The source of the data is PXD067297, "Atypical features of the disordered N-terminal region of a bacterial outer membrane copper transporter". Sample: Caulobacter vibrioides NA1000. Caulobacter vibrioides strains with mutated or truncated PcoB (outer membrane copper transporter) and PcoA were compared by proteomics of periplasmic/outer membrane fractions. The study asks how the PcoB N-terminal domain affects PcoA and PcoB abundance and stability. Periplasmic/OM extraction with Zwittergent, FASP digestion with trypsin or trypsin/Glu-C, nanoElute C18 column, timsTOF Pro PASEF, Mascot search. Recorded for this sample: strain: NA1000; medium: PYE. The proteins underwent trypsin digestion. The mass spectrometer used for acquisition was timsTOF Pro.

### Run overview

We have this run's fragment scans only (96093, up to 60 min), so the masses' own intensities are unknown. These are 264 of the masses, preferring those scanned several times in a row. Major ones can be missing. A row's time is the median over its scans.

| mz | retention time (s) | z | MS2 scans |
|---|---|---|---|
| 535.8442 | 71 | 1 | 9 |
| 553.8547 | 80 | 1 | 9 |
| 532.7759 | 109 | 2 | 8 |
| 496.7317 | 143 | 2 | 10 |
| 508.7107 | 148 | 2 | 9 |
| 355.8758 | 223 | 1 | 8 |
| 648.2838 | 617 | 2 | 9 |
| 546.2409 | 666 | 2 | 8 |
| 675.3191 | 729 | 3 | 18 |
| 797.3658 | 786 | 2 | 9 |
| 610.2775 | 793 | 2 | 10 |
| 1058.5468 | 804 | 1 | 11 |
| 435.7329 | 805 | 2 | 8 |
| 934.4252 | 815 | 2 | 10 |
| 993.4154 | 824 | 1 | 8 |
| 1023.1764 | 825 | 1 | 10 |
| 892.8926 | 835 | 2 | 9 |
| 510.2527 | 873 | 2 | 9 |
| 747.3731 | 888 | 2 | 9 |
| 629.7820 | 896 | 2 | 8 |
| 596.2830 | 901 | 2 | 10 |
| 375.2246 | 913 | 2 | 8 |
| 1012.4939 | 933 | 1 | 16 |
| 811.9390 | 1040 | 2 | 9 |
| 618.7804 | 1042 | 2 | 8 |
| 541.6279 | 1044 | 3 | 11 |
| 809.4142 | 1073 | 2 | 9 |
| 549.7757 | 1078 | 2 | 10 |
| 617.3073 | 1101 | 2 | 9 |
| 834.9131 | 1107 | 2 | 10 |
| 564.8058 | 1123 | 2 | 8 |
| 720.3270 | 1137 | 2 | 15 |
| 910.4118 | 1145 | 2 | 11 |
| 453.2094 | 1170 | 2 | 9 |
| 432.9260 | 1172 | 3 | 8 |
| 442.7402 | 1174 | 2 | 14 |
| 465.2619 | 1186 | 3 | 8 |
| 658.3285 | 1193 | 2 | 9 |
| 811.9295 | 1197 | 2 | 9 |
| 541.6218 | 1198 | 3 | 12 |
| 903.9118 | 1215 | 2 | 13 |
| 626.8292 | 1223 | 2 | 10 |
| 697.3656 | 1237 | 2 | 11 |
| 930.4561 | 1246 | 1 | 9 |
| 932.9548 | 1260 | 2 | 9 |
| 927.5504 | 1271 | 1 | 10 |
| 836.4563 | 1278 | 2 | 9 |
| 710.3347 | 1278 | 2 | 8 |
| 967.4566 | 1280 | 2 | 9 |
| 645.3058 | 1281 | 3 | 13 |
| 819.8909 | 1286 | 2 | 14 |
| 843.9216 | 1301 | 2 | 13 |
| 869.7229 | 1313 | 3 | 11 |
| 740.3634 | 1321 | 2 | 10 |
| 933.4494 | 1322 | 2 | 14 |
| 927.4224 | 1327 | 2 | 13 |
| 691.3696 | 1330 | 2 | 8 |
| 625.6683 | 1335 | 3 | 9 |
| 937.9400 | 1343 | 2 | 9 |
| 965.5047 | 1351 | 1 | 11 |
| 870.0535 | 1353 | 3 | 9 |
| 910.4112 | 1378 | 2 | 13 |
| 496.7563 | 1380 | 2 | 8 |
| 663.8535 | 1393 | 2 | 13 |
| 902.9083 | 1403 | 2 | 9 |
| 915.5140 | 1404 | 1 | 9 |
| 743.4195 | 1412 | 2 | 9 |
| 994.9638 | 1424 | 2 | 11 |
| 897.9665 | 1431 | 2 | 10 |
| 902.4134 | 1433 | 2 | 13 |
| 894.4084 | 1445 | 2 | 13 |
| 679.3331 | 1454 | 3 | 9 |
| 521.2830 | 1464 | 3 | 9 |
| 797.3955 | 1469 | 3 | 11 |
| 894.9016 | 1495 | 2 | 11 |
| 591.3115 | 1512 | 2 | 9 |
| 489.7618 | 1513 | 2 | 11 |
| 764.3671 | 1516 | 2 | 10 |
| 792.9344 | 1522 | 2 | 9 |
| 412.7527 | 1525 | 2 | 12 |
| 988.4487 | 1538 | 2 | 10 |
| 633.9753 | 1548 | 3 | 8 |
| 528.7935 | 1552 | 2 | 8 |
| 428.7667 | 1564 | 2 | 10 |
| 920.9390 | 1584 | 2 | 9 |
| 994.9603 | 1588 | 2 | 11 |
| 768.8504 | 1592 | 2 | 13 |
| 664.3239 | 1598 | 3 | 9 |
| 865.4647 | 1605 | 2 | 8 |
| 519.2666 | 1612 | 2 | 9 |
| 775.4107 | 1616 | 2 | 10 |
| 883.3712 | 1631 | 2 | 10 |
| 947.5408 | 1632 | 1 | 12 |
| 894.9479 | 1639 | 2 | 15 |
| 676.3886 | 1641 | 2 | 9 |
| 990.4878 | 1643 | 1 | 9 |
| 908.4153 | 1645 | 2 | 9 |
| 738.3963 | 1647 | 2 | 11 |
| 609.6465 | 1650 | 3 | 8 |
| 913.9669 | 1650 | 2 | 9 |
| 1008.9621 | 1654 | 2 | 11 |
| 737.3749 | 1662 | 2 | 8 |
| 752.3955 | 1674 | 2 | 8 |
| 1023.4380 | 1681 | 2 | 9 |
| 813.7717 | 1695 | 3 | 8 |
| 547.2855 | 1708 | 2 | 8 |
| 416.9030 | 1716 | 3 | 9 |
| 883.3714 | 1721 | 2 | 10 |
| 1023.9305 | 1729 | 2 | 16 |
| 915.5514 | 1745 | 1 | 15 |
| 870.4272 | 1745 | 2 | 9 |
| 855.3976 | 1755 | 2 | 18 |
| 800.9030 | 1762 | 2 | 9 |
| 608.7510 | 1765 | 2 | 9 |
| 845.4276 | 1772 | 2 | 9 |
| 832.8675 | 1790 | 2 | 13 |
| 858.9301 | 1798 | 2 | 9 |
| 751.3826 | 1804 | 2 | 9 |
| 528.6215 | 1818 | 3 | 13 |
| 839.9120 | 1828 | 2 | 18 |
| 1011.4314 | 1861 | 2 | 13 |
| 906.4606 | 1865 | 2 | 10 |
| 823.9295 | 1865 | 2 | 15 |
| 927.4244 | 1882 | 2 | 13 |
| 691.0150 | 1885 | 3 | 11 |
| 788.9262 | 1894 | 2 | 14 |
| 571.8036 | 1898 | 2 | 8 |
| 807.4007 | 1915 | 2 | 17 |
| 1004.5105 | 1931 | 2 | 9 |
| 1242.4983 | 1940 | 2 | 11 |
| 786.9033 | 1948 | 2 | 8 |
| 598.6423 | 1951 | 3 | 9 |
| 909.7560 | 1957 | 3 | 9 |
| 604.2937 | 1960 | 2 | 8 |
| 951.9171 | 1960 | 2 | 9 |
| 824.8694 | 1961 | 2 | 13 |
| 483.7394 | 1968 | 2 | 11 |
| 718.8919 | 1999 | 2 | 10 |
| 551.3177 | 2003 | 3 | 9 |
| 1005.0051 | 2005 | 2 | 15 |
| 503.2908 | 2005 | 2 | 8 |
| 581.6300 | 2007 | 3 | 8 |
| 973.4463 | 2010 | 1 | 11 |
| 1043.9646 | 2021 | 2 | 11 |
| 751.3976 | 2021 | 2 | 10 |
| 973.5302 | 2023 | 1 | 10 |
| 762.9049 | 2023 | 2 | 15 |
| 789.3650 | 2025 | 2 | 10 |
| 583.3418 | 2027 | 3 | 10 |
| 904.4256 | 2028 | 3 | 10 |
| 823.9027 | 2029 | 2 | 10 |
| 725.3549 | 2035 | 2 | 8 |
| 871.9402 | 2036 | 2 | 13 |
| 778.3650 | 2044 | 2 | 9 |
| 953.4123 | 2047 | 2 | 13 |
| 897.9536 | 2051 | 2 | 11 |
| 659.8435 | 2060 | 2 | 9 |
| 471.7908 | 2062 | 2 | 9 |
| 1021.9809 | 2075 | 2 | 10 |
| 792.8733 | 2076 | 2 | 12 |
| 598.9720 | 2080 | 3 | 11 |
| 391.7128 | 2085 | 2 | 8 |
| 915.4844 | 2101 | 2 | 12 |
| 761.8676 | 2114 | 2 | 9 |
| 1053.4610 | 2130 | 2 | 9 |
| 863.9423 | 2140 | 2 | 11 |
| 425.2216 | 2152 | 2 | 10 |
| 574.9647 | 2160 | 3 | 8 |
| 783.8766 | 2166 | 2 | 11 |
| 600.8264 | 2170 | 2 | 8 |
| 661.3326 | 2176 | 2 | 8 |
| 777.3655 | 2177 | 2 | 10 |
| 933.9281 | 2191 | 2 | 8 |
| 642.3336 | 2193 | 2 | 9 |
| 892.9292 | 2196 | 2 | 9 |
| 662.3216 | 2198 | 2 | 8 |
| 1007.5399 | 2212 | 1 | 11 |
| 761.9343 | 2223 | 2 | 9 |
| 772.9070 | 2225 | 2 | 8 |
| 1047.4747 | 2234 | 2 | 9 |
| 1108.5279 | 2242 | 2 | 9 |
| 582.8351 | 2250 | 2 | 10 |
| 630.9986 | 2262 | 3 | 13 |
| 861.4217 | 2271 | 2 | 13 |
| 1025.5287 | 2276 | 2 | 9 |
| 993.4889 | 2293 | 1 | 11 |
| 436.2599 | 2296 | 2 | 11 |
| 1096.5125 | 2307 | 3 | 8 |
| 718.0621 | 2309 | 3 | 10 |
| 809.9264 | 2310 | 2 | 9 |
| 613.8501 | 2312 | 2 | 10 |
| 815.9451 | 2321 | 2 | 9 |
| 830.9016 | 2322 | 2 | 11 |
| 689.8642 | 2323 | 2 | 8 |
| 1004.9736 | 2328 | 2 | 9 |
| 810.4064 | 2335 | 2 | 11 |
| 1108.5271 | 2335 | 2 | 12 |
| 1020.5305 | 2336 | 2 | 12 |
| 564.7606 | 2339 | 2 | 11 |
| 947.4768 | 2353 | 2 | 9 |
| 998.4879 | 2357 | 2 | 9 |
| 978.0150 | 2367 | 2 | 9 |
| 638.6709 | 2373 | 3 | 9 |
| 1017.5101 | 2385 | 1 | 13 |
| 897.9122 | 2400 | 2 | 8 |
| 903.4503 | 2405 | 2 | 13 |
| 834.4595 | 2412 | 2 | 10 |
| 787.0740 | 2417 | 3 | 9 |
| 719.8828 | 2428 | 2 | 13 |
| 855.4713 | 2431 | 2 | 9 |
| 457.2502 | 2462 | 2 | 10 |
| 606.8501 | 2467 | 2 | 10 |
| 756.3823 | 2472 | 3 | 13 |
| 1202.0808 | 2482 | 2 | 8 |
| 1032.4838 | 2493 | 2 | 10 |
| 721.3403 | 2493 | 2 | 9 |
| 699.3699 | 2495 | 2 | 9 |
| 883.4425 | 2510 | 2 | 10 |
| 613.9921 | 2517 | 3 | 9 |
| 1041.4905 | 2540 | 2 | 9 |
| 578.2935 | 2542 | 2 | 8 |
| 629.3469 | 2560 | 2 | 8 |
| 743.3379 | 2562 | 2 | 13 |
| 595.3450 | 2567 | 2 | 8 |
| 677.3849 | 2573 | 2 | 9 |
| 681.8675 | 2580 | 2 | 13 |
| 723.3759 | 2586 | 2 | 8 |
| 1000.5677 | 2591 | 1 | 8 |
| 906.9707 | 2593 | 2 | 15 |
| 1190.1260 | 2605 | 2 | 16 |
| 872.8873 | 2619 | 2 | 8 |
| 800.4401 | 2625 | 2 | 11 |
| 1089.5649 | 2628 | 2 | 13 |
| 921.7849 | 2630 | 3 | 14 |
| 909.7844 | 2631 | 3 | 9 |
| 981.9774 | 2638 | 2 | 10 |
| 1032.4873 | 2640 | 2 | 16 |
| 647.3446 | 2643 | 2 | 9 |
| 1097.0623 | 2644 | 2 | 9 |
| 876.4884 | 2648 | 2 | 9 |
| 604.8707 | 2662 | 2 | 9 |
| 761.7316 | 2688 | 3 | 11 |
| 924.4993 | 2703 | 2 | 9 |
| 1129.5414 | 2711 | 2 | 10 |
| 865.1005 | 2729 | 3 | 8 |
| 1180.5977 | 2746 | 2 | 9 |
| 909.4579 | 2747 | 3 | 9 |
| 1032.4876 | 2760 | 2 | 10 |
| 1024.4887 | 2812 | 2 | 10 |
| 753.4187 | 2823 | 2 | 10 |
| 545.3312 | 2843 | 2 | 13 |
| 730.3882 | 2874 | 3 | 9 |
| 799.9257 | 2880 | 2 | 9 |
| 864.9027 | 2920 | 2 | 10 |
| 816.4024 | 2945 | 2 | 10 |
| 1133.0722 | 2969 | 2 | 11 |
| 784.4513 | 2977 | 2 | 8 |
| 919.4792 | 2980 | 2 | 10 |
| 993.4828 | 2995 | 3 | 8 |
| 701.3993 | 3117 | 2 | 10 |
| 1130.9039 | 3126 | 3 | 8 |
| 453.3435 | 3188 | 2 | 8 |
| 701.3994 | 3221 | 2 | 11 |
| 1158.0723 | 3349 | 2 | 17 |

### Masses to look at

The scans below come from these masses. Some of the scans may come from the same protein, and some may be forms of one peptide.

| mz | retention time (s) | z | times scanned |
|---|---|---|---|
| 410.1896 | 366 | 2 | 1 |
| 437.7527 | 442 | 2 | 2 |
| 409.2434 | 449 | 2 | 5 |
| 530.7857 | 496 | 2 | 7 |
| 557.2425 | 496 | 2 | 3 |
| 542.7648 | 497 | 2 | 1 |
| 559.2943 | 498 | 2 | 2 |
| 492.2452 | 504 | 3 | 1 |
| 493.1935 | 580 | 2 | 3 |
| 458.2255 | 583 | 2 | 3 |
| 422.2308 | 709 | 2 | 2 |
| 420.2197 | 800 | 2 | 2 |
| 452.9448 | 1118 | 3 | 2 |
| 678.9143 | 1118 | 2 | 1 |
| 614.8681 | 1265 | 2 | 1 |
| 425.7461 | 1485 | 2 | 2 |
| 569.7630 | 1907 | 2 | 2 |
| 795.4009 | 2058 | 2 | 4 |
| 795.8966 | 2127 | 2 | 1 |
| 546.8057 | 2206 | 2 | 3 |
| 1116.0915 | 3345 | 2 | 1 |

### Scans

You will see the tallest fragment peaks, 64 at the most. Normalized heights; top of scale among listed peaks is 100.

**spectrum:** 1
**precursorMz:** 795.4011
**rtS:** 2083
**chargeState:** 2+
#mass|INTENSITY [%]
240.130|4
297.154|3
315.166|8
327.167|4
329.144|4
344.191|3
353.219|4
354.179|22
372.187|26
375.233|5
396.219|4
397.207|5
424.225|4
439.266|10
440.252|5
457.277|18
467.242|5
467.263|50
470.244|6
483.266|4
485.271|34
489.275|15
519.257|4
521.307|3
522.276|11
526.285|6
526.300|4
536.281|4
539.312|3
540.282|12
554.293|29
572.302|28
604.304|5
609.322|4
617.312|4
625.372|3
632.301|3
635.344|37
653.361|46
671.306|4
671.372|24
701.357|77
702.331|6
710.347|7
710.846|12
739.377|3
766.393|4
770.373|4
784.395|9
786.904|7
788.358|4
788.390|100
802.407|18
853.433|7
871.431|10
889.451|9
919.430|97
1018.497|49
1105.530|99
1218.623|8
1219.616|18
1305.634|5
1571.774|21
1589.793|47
Fragment annotation: 375.233 y3 | 489.275 y5 | 604.304 y6 | 701.357 y7 | 788.390 y8 | 919.430 y9 | 1018.497 y10 | 1105.530 y11 | 1218.623 y12 | 1305.634 y13 | 710.347 y14²⁺ | 372.187 b4 | 485.271 b5 | 572.302 b6 | 671.372 b7 | 802.407 b8 | 889.451 b9 | 770.373 y8-H2O | 354.179 b4-H2O | 467.263 b5-H2O | 554.293 b6-H2O | 653.361 b7-H2O | 784.395 b8-H2O | 871.431 b9-H2O | 344.191 a4 | 457.277 a5 | 1589.793 precursor | 297.154 int(NSL-H2O) | 315.166 int(NSL)
Best match: AVNSLSVMSPDGGLSR
Posterior probability: 0.99
Source protein: RNA polymerase sigma factor RpoH (rpoH, B8H3C3)

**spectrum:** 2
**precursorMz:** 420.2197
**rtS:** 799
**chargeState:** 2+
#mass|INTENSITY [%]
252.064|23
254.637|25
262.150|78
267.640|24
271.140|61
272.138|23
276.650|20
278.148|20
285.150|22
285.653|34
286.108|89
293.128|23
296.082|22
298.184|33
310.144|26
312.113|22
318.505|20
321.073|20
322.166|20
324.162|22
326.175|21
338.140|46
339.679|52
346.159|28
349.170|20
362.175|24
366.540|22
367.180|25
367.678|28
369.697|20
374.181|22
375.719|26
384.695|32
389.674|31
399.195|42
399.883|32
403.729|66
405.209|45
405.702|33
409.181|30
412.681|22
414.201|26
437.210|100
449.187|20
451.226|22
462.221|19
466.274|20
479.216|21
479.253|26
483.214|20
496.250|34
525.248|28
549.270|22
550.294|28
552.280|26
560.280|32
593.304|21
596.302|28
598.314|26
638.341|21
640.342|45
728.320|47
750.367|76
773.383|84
Fragment annotation: no assignments
Best match: not identified

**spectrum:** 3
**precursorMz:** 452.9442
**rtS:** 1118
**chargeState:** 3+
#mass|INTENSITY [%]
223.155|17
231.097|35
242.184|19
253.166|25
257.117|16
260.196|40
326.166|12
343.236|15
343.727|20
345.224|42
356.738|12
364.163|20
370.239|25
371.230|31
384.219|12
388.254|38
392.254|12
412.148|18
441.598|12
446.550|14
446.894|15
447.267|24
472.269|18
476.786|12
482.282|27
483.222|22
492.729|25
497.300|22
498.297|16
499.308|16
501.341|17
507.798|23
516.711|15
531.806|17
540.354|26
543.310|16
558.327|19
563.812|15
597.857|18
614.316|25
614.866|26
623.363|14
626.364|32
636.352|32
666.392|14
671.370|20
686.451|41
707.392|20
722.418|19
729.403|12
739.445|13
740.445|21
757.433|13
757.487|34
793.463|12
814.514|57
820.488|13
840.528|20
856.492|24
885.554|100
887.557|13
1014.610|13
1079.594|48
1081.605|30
Fragment annotation: 260.196 y2 | 388.254 y3 | 501.341 y4 | 686.451 y5 | 343.727 y5²⁺ | 757.487 y6 | 814.514 y7 | 885.554 y8 | 1014.610 y9 | 507.798 y9²⁺ | 558.327 y10²⁺ | 614.866 y11²⁺ | 242.184 b2 | 343.236 b3 | 472.269 b4 | 543.310 b5 | 671.370 b7 | 856.492 b8 | 371.230 y3-NH3 | 476.786 b9-NH3²⁺ | 447.267 precursor-NH3³⁺ | 231.097 int(TE)
Best match: KLTEAGAK(cam)IQIK
Posterior probability: 0.90
Source protein: Large ribosomal subunit protein bL12 (rplL, B8GZW2)

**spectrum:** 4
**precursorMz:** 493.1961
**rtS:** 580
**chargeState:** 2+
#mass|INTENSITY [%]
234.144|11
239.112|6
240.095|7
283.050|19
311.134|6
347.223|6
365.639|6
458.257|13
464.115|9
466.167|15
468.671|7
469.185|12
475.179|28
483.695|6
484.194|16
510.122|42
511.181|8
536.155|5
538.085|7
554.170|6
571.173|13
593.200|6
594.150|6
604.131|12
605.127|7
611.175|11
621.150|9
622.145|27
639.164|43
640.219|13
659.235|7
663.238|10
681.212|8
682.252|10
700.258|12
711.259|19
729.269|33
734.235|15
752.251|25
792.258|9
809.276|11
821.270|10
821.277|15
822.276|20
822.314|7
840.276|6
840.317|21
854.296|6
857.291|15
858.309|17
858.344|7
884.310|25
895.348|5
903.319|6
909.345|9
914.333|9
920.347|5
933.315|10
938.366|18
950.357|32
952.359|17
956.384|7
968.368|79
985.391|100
Fragment annotation: 234.144 y2 | 347.223 y3 | 729.269 y6 | 510.122 b4 | 639.164 b5 | 752.251 b6 | 458.257 y4-H2O | 640.219 y5-H2O | 711.259 y6-H2O | 840.317 y7-NH3 | 239.112 b2-H2O | 240.095 b2-NH3 | 311.134 b3-NH3 | 621.150 b5-H2O | 622.145 b5-NH3 | 734.235 b6-H2O | 821.270 b7-H2O | 484.194 precursor-H2O²⁺ | 985.391 precursor
Best match: QQAEEISK plus an iron(III) ion in place of three protons (+52.911 Da), site not determined
Posterior probability: 0.90
Source protein: Large ribosomal subunit protein bL12 (rplL, B8GZW2)

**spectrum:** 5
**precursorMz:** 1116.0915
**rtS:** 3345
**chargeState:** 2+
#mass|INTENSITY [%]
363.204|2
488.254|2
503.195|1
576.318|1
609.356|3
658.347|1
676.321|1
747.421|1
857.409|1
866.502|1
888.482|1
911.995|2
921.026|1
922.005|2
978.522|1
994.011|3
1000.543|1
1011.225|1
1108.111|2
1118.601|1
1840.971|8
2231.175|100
Fragment annotation: 576.318 y5 | 1840.971 y18 | 488.254 b5 | 658.347 b7 | 911.995 y18-H2O²⁺ | 2231.175 precursor
Best match: GYGLPIGEVISEGNVGLMQAVK
Posterior probability: 0.60
Source protein: RNA polymerase sigma factor RpoH (rpoH, B8H3C3), if the peptide is right

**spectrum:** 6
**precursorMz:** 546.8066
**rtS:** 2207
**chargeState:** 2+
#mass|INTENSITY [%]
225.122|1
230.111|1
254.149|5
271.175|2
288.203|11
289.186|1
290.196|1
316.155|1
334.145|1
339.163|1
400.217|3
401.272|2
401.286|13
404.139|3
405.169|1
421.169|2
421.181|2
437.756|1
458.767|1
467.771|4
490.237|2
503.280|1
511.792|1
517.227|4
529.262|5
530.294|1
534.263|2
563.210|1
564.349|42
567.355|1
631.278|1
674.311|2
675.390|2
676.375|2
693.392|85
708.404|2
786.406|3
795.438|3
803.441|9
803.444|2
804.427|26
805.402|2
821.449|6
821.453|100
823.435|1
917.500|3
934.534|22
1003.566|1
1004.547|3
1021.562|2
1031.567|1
Fragment annotation: 288.203 y2 | 401.286 y3 | 564.349 y4 | 693.392 y5 | 821.453 y6 | 934.534 y7 | 467.771 y7²⁺ | 1021.562 y8 | 400.217 b4 | 529.262 b5 | 805.402 b7 | 271.175 y2-NH3 | 675.390 y5-H2O | 803.441 y6-H2O | 804.427 y6-NH3 | 917.500 y7-NH3 | 458.767 y7-H2O²⁺ | 1003.566 y8-H2O | 1004.547 y8-NH3 | 254.149 b3-H2O | 674.311 b6-H2O | 421.169 int(QEY)
Best match: ASIQEYILR
Posterior probability: 0.99
Source protein: RNA polymerase sigma factor RpoH (rpoH, B8H3C3)

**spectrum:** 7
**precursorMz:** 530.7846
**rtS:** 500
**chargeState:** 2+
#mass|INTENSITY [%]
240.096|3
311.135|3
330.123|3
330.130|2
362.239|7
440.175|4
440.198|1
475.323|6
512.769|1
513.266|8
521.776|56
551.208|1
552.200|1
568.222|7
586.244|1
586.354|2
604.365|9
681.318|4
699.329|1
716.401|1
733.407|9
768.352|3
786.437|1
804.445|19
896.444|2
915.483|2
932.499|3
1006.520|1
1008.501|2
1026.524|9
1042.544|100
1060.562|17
Fragment annotation: 362.239 y3 | 475.323 y4 | 604.365 y5 | 733.407 y6 | 804.445 y7 | 932.499 y8 | 586.244 b5 | 699.329 b6 | 586.354 y5-H2O | 786.437 y7-H2O | 915.483 y8-NH3 | 240.096 b2-NH3 | 311.135 b3-NH3 | 440.175 b4-NH3 | 681.318 b6-H2O | 768.352 b7-H2O | 896.444 b8-H2O | 521.776 precursor-H2O²⁺ | 1060.562 precursor | 330.130 int(AEE)
Best match: QQAEEISKK
Posterior probability: 0.99
Source protein: Large ribosomal subunit protein bL12 (rplL, B8GZW2)

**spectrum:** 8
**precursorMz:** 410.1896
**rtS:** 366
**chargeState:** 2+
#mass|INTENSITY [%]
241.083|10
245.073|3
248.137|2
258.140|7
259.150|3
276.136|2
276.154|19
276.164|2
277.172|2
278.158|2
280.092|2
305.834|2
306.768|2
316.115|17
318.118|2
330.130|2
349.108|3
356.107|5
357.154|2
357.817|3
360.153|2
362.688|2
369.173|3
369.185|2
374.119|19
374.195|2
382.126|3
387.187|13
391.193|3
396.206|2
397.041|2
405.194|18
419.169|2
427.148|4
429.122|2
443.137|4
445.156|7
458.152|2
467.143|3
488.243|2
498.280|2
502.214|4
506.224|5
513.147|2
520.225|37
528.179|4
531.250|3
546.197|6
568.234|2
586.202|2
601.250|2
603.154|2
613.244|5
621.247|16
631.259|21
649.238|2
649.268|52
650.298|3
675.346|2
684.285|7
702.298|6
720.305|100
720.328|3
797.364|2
Fragment annotation: 276.154 y2 | 405.194 y3 | 520.225 y4 | 649.268 y5 | 720.305 y6 | 387.187 y3-H2O | 502.214 y4-H2O | 631.259 y5-H2O | 702.298 y6-H2O | 316.115 int(AED) | 356.107 int(EDE-H2O) | 374.119 int(EDE) | 445.156 int(AEDE)
Best match: VAEDEEK
Posterior probability: 0.99
Source protein: RNA polymerase sigma factor RpoH (rpoH, B8H3C3)

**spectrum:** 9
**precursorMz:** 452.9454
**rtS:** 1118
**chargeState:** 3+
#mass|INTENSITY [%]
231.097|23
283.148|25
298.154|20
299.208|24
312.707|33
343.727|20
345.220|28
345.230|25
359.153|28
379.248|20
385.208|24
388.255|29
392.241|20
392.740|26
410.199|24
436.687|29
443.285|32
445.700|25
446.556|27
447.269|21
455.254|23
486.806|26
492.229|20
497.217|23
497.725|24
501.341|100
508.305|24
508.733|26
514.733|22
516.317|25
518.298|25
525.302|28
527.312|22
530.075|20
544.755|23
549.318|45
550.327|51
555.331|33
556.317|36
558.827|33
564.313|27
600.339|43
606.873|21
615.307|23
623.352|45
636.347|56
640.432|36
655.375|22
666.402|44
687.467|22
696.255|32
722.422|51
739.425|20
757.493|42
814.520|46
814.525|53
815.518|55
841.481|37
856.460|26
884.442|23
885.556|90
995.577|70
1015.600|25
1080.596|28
Same precursor as scan 3 and at about the same time. The peaks in common include scan 3's y3, y4, y5²⁺, y6, y7 and y8.
Fragment annotation: 388.255 y3 | 501.341 y4 | 343.727 y5²⁺ | 757.493 y6 | 379.248 y6²⁺ | 814.520 y7 | 885.556 y8 | 443.285 y8²⁺ | 600.339 b6 | 549.318 b10²⁺ | 455.254 b4-NH3 | 525.302 b5-H2O | 1080.596 b10-NH3 | 447.269 precursor-NH3³⁺
Best match: KLTEAGAK(cam)IQIK
Posterior probability: 0.90
Source protein: Large ribosomal subunit protein bL12 (rplL, B8GZW2)

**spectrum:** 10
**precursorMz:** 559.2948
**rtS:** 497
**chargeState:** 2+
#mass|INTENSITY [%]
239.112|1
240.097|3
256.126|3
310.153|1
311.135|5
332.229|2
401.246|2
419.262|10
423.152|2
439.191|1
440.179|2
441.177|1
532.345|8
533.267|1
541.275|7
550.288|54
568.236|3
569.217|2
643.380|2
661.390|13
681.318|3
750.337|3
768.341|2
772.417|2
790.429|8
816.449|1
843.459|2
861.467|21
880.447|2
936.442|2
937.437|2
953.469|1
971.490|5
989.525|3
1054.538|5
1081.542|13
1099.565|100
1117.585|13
Compared with scan 7, this peptide measures about 57.02 Da heavier. Shifted by that mass: scan 7's y3 to 419.262, y4 to 532.345, y5 to 661.390, y6 to 790.429, y7 to 861.467.
Fragment annotation: 332.229 y2 | 419.262 y3 | 532.345 y4 | 661.390 y5 | 790.429 y6 | 861.467 y7 | 989.525 y8 | 401.246 y3-H2O | 643.380 y5-H2O | 772.417 y6-H2O | 843.459 y7-H2O | 239.112 b2-H2O | 240.097 b2-NH3 | 310.153 b3-H2O | 311.135 b3-NH3 | 439.191 b4-H2O | 440.179 b4-NH3 | 568.236 b5-H2O | 569.217 b5-NH3 | 681.318 b6-H2O | 953.469 b8-H2O | 550.288 precursor-H2O²⁺ | 1117.585 precursor
Best match: QQAEEISK(cam)K
Posterior probability: 0.75
Source protein: Large ribosomal subunit protein bL12 (rplL, B8GZW2), if the peptide is right

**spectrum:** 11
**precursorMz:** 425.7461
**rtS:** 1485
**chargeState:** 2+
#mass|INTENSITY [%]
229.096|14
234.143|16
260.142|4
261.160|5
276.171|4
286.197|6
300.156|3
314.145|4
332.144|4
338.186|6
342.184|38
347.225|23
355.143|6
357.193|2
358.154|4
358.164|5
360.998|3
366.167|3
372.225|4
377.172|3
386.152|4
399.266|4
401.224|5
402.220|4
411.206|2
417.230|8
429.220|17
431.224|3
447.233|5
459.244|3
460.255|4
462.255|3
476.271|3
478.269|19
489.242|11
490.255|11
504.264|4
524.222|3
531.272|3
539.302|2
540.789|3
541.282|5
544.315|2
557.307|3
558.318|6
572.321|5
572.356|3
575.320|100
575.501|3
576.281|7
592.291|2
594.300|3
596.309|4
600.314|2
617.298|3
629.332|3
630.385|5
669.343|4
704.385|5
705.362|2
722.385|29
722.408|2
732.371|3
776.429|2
Fragment annotation: 234.143 y2 | 347.225 y3 | 478.269 y4 | 575.320 y5 | 722.385 y6 | 276.171 b2 | 504.264 b4 | 704.385 b6 | 460.255 y4-H2O | 557.307 y5-H2O | 705.362 y6-NH3 | 600.314 b5-NH3 | 476.271 a4 | 417.230 precursor-NH3²⁺ | 342.184 int(PML)
Best match: KFPMLSK
Posterior probability: 0.99
Source protein: RNA polymerase sigma factor RpoH (rpoH, B8H3C3)

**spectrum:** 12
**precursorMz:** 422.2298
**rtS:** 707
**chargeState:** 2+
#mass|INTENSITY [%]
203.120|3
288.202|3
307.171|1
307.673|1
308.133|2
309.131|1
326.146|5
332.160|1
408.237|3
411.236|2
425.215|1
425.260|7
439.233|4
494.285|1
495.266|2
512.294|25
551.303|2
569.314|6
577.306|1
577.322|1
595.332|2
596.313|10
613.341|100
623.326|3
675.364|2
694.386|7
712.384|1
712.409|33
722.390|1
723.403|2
Fragment annotation: 288.202 y2 | 425.260 y3 | 512.294 y4 | 613.341 y5 | 307.171 y5²⁺ | 712.409 y6 | 332.160 b3 | 408.237 y3-NH3 | 494.285 y4-H2O | 495.266 y4-NH3 | 595.332 y5-H2O | 596.313 y5-NH3 | 203.120 a2 | 308.133 int(TSH-H2O) | 326.146 int(TSH) | 425.215 int(VTSH)
Best match: MVTSHLR
Posterior probability: 0.99
Source protein: RNA polymerase sigma factor RpoH (rpoH, B8H3C3)

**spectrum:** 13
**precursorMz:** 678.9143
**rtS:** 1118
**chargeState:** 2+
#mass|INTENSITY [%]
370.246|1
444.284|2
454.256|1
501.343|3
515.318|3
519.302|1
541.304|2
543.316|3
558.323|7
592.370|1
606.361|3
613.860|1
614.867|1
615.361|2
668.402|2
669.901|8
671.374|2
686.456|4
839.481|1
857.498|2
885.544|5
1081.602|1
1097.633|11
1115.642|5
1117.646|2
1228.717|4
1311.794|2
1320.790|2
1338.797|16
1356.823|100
The same neutral mass as scan 3, in a different charge state and at about the same time. Shared peaks include scan 3's b5, b7, y4, y5, y8, y10²⁺ and y11²⁺.
Fragment annotation: 501.343 y4 | 686.456 y5 | 885.544 y8 | 1115.642 y10 | 558.323 y10²⁺ | 1228.717 y11 | 614.867 y11²⁺ | 543.316 b5 | 671.374 b7 | 1097.633 b10 | 370.246 y3-H2O | 606.361 y11-NH3²⁺ | 515.318 a5 | 669.901 precursor-H2O²⁺ | 1356.823 precursor
Best match: KLTEAGAK(cam)IQIK
Posterior probability: 0.90
Source protein: Large ribosomal subunit protein bL12 (rplL, B8GZW2)

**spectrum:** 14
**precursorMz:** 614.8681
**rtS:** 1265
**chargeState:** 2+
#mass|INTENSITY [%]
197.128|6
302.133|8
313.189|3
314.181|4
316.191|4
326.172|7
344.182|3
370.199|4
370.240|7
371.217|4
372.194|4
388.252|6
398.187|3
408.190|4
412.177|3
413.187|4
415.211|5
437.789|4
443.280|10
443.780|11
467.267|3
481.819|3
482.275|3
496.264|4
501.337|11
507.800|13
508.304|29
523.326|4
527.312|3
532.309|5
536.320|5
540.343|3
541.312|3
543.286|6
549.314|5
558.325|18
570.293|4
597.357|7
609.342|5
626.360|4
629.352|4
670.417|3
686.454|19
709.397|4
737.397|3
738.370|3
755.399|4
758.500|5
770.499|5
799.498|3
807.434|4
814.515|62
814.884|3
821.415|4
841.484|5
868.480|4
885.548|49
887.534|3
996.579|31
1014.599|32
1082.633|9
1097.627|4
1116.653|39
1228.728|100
Compared with scan 3, this peptide measures about 128.09 Da lighter. The peaks in common include scan 3's y3, y4, y5, y7, y8, y9, y9²⁺ and y10²⁺. Shifted by that mass: scan 3's b4 to 344.182 (b3 here), b5 to 415.211 (b4 here), b7 to 543.286 (b6 here).
Fragment annotation: 388.252 y3 | 501.337 y4 | 686.454 y5 | 814.515 y7 | 885.548 y8 | 443.280 y8²⁺ | 1014.599 y9 | 507.800 y9²⁺ | 558.325 y10²⁺ | 344.182 b3 | 415.211 b4 | 543.286 b6 | 841.484 b8 | 1082.633 b10 | 996.579 y9-H2O | 1097.627 y10-H2O | 549.314 y10-H2O²⁺ | 197.128 b2-H2O | 326.172 b3-H2O | 316.191 a3 | 1228.728 precursor | 302.133 int(TEA) | 314.181 int(GAK(cam)) | 443.780 y8²⁺ M+1
Best match: LTEAGAK(cam)IQIK
Posterior probability: 0.90
Source protein: Large ribosomal subunit protein bL12 (rplL, B8GZW2)

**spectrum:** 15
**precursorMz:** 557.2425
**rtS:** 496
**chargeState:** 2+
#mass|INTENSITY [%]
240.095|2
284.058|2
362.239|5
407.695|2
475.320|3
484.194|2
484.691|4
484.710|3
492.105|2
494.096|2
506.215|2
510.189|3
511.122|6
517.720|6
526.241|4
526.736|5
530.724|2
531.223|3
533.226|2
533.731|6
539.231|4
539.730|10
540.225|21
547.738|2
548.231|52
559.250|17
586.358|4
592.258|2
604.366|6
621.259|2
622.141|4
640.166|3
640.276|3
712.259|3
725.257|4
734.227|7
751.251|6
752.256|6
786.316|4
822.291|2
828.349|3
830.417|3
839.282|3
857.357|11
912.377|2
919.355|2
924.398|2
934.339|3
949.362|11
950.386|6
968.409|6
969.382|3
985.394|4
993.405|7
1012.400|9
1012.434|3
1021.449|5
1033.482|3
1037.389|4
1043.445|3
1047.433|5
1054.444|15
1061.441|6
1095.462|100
Against scan 7, the neutral mass is about 52.92 Da heavier. Shared peaks include scan 7's y3, y4 and y5. Shifted by that mass: that scan's b6 to 752.256, y6 to 786.316, y7 to 857.357.
Fragment annotation: 362.239 y3 | 475.320 y4 | 604.366 y5 | 786.316 y6 | 857.357 y7 | 752.256 b6 | 839.282 b7 | 484.194 b8²⁺ | 586.358 y5-H2O | 968.409 y8-NH3 | 484.691 y8-NH3²⁺ | 240.095 b2-NH3 | 492.105 b4-H2O | 622.141 b5-NH3 | 734.227 b6-H2O | 949.362 b8-H2O | 548.231 precursor-H2O²⁺
Best match: QQAEEISKK + an iron(III) ion in place of three protons (+52.911 Da) (site open)
Posterior probability: 0.90
Source protein: Large ribosomal subunit protein bL12 (rplL, B8GZW2)

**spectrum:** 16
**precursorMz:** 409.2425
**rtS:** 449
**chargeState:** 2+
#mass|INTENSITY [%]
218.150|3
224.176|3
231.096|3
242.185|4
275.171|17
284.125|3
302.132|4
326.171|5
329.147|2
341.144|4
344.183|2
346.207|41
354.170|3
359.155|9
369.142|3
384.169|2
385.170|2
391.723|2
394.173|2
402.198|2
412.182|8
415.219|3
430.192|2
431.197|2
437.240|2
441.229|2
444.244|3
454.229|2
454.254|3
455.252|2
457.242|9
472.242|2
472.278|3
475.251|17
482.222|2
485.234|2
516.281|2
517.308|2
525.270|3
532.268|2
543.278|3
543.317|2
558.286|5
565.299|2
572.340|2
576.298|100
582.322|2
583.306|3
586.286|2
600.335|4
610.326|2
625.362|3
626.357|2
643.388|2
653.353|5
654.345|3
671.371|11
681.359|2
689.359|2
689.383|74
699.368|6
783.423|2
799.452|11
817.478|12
Relative to scan 3, this peptide measures about 539.34 Da lighter. The peaks in common include that scan's b2, b4, b5 and b7. Shifted by that mass: scan 3's y6 to 218.150 (y2 here), y7 to 275.171 (y3 here), y8 to 346.207 (y4 here).
Fragment annotation: 218.150 y2 | 275.171 y3 | 346.207 y4 | 475.251 y5 | 576.298 y6 | 689.383 y7 | 242.185 b2 | 472.278 b4 | 543.317 b5 | 600.335 b6 | 671.371 b7 | 457.242 y5-H2O | 558.286 y6-H2O | 224.176 b2-H2O | 455.252 b4-NH3 | 582.322 b6-H2O | 583.306 b6-NH3 | 653.353 b7-H2O | 654.345 b7-NH3 | 572.340 a6 | 817.478 precursor | 231.096 int(TE) | 284.125 int(TEA-H2O) | 302.132 int(TEA) | 326.171 int(LTE-H2O) | 329.147 int(EAGA) | 344.183 int(LTE) | 359.155 int(TEAG) | 415.219 int(LTEA)
Best match: KLTEAGAK
Posterior probability: 0.99
Source protein: Large ribosomal subunit protein bL12 (rplL, B8GZW2)

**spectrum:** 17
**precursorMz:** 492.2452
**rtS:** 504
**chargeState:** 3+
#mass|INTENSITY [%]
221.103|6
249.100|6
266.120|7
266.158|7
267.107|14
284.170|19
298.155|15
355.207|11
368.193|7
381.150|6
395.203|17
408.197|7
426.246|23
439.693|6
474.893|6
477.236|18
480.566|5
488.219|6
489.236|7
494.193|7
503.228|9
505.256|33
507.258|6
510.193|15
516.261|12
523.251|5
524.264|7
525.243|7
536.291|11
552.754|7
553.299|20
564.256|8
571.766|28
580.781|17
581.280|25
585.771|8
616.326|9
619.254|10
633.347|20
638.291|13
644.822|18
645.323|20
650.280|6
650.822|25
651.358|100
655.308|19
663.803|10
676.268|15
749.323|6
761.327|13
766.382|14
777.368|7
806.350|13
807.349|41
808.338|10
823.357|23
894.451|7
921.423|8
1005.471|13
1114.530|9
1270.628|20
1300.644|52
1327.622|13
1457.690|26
Fragment annotation: 284.170 y2 | 355.207 y3 | 426.246 y4 | 651.358 y6 | 766.382 y7 | 894.451 y8 | 516.261 y9²⁺ | 580.781 y10²⁺ | 644.822 y11²⁺ | 581.280 b4 | 921.423 b7 | 525.243 b8²⁺ | 507.258 y9-H2O²⁺ | 571.766 y10-H2O²⁺ | 1270.628 y11-H2O | 298.155 b2-NH3 | 564.256 b4-NH3 | 806.350 b6-H2O | 807.349 b6-NH3 | 249.100 int(EH-H2O) | 267.107 int(EH) | 368.193 int(PQAA) | 381.150 int(HQD) | 395.203 int(KEH) | 408.197 int(QAAH) | 510.193 int(EHQD) | 645.323 y11²⁺ M+1
Best match: WKEHQDPQAAHK
Posterior probability: 0.99
Source protein: RNA polymerase sigma factor RpoH (rpoH, B8H3C3)

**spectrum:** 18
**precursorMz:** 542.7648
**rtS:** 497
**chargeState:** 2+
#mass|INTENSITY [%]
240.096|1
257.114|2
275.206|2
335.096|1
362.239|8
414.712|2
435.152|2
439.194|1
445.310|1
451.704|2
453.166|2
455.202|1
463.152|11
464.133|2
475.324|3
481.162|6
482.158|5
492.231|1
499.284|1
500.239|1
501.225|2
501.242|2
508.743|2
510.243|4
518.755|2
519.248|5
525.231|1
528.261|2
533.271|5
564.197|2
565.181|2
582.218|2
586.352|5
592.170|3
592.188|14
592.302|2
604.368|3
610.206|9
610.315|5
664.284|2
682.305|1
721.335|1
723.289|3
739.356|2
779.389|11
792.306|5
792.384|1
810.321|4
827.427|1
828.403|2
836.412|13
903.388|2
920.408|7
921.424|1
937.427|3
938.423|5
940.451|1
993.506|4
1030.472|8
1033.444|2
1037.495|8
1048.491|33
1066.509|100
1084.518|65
Against scan 7, the neutral mass is about 23.96 Da heavier. Recurring here: that scan's y3, y4 and y5. Moved by the same mass: scan 7's b5 to 610.206, b6 to 723.289, y7 to 828.403.
Fragment annotation: 275.206 y2 | 362.239 y3 | 475.324 y4 | 604.368 y5 | 828.403 y7 | 481.162 b4 | 610.206 b5 | 723.289 b6 | 810.321 b7 | 938.423 b8 | 586.352 y5-H2O | 739.356 y6-H2O | 240.096 b2-NH3 | 463.152 b4-H2O | 464.133 b4-NH3 | 592.188 b5-H2O | 792.306 b7-H2O | 920.408 b8-H2O | 453.166 a4 | 1084.518 precursor
Best match: QQAEEISKK with an aluminium ion in place of three protons (+23.958 Da) (unlocalised)
Posterior probability: 0.90
Source protein: Large ribosomal subunit protein bL12 (rplL, B8GZW2)

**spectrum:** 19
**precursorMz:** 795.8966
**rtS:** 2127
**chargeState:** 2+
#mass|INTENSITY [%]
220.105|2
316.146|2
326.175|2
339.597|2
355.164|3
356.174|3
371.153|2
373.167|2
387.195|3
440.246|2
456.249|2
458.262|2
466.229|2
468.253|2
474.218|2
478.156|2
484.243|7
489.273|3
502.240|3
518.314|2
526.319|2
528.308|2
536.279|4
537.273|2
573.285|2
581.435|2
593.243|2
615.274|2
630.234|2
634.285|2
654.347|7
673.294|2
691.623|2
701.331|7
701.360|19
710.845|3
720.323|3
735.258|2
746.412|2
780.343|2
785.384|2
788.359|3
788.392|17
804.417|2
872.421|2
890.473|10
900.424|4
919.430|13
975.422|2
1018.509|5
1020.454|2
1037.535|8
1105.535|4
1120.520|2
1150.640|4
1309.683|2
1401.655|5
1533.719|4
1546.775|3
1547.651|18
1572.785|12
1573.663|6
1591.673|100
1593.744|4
Compared with scan 1, the neutral mass is about 0.99 Da heavier. Recurring here: that scan's y5, y7, y8, y9, y10 and y11. Shifted by that mass, divided by the ion's charge: scan 1's b6 to 573.285, y14²⁺ to 710.845.
Fragment annotation: 489.273 y5 | 701.360 y7 | 788.392 y8 | 919.430 y9 | 1018.509 y10 | 1105.535 y11 | 710.845 y14²⁺ | 373.167 b4 | 573.285 b6 | 355.164 b4-H2O | 468.253 b5-H2O | 654.347 b7-H2O | 785.384 b8-H2O | 872.421 b9-H2O
Best match: AVN(deam)SLSVMSPDGGLSR
Posterior probability: 0.95
Source protein: RNA polymerase sigma factor RpoH (rpoH, B8H3C3)

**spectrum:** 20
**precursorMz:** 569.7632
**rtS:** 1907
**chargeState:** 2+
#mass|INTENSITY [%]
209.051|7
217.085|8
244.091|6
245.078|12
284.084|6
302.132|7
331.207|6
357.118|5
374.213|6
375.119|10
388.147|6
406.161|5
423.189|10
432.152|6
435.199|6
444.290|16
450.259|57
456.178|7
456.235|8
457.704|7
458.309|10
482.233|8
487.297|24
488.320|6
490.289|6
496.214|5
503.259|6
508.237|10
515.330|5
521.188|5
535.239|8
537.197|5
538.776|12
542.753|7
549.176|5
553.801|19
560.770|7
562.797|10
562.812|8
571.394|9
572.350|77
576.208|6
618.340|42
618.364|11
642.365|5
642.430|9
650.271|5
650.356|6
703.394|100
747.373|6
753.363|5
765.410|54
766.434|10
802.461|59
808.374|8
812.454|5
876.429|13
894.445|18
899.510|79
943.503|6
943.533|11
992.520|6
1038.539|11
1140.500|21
Fragment annotation: 374.213 y3 | 487.297 y4 | 618.340 y5 | 765.410 y6 | 894.445 y7 | 245.078 b2 | 521.188 b4 | 876.429 y7-H2O | 217.085 a2
Best match: DEEFMLAQR
Posterior probability: 0.99
Source protein: RNA polymerase sigma factor RpoH (rpoH, B8H3C3)

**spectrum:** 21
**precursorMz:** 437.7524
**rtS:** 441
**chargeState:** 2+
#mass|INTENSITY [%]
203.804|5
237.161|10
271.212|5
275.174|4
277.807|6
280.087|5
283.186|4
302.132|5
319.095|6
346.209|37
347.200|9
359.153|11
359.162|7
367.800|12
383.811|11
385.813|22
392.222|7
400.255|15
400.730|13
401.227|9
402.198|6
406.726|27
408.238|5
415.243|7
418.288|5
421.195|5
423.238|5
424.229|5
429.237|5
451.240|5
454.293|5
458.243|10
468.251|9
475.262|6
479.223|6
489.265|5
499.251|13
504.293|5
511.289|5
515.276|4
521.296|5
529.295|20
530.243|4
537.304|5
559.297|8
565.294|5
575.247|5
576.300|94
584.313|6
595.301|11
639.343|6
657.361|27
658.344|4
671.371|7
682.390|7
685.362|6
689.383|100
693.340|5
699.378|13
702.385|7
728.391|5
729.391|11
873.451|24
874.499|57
Relative to scan 16, the neutral mass is about 57.02 Da heavier. Recurring here: that scan's y3, y4, y6 and y7. Shifted by that mass: that scan's b4 to 529.295, b6 to 657.361, b7 to 728.391.
Fragment annotation: 275.174 y3 | 346.209 y4 | 576.300 y6 | 689.383 y7 | 400.255 b3 | 529.295 b4 | 657.361 b6 | 728.391 b7 | 671.371 y7-H2O | 511.289 b4-H2O | 639.343 b6-H2O | 271.212 a2 | 429.237 precursor-NH3²⁺ | 874.499 precursor
Best match: K(cam)LTEAGAK
Posterior probability: 0.75
Other possibilities: (cam)-KLTEAGAK (confidence 0.15)
Localization is not certain.
Source protein: Large ribosomal subunit protein bL12 (rplL, B8GZW2)

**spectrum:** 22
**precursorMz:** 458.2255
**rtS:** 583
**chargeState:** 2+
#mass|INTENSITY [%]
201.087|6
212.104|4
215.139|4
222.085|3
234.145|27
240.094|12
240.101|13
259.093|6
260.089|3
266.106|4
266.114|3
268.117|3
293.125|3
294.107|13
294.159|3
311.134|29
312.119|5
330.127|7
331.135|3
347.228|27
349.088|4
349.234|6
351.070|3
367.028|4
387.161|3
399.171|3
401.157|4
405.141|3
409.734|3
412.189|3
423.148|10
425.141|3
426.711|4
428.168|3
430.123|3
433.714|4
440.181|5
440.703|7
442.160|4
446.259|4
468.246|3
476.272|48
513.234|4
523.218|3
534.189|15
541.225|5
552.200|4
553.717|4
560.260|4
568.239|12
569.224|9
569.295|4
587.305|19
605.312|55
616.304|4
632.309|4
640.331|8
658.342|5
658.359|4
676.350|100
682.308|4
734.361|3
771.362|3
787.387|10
Compared with scan 4, this peptide measures about 69.94 Da lighter. Shared peaks include scan 4's y2 and y3. Shifted by that mass: that scan's b4 to 440.181, b5 to 569.224, b6 to 682.308.
Fragment annotation: 234.145 y2 | 347.228 y3 | 476.272 y4 | 605.312 y5 | 676.350 y6 | 240.101 b2 | 311.134 b3 | 440.181 b4 | 569.224 b5 | 682.308 b6 | 587.305 y5-H2O | 294.159 y5-H2O²⁺ | 658.342 y6-H2O | 787.387 y7-NH3 | 222.085 b2-H2O | 293.125 b3-H2O | 294.107 b3-NH3 | 423.148 b4-NH3 | 552.200 b5-NH3 | 212.104 a2 | 541.225 a5 | 201.087 int(AE) | 259.093 int(EE) | 312.119 int(AEE-H2O) | 330.127 int(AEE)
Best match: (pyro)-QQAEEISK
Posterior probability: 0.99
Source protein: Large ribosomal subunit protein bL12 (rplL, B8GZW2)

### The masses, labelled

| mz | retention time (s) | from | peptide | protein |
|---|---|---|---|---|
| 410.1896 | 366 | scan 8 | VAEDEEK | rpoH |
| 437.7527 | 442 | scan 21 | K(cam)LTEAGAK (site uncertain) | rplL |
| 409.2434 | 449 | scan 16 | KLTEAGAK | rplL |
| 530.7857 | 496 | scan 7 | QQAEEISKK | rplL |
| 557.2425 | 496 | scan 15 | QQAEEISKK with an iron(III) ion in place of three protons (+52.911 Da); the site is not settled | rplL |
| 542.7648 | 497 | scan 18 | QQAEEISKK with an aluminium ion in place of three protons (+23.958 Da) (unlocalised) | rplL |
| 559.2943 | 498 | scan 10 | QQAEEISK(cam)K (uncertain) | rplL, if the peptide is right |
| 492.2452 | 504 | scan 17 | WKEHQDPQAAHK | rpoH |
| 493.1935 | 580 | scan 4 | QQAEEISK + an iron(III) ion in place of three protons (+52.911 Da) (site open) | rplL |
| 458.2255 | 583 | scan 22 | (pyro)-QQAEEISK | rplL |
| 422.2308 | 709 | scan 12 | MVTSHLR | rpoH |
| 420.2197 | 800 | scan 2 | unknown | - |
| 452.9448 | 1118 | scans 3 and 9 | KLTEAGAK(cam)IQIK | rplL |
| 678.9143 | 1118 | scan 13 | KLTEAGAK(cam)IQIK | rplL |
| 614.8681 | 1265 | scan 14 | LTEAGAK(cam)IQIK | rplL |
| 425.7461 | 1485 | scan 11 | KFPMLSK | rpoH |
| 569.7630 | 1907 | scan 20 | DEEFMLAQR | rpoH |
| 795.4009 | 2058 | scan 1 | AVNSLSVMSPDGGLSR | rpoH |
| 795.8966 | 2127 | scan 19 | AVN(deam)SLSVMSPDGGLSR | rpoH |
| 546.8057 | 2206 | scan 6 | ASIQEYILR | rpoH |
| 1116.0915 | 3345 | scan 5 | GYGLPIGEVISEGNVGLMQAVK (uncertain) | rpoH, if the peptide is right |

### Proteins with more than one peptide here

- Scans 1, 6, 8, 11, 12, 17, 19 and 20: 7 peptides of RNA polymerase sigma factor RpoH (rpoH, B8H3C3). These scans cover residues 2-17, 24-58, 110-118 and 214-220 of its 295 residues. Scan 5 may belong here too.
- Scans 3, 4, 7, 9, 13, 14, 15, 16, 18, 21 and 22: 5 peptides of Large ribosomal subunit protein bL12 (rplL, B8GZW2). These scans cover residues 108-127 of its 127 residues. Scan 10 may belong here too.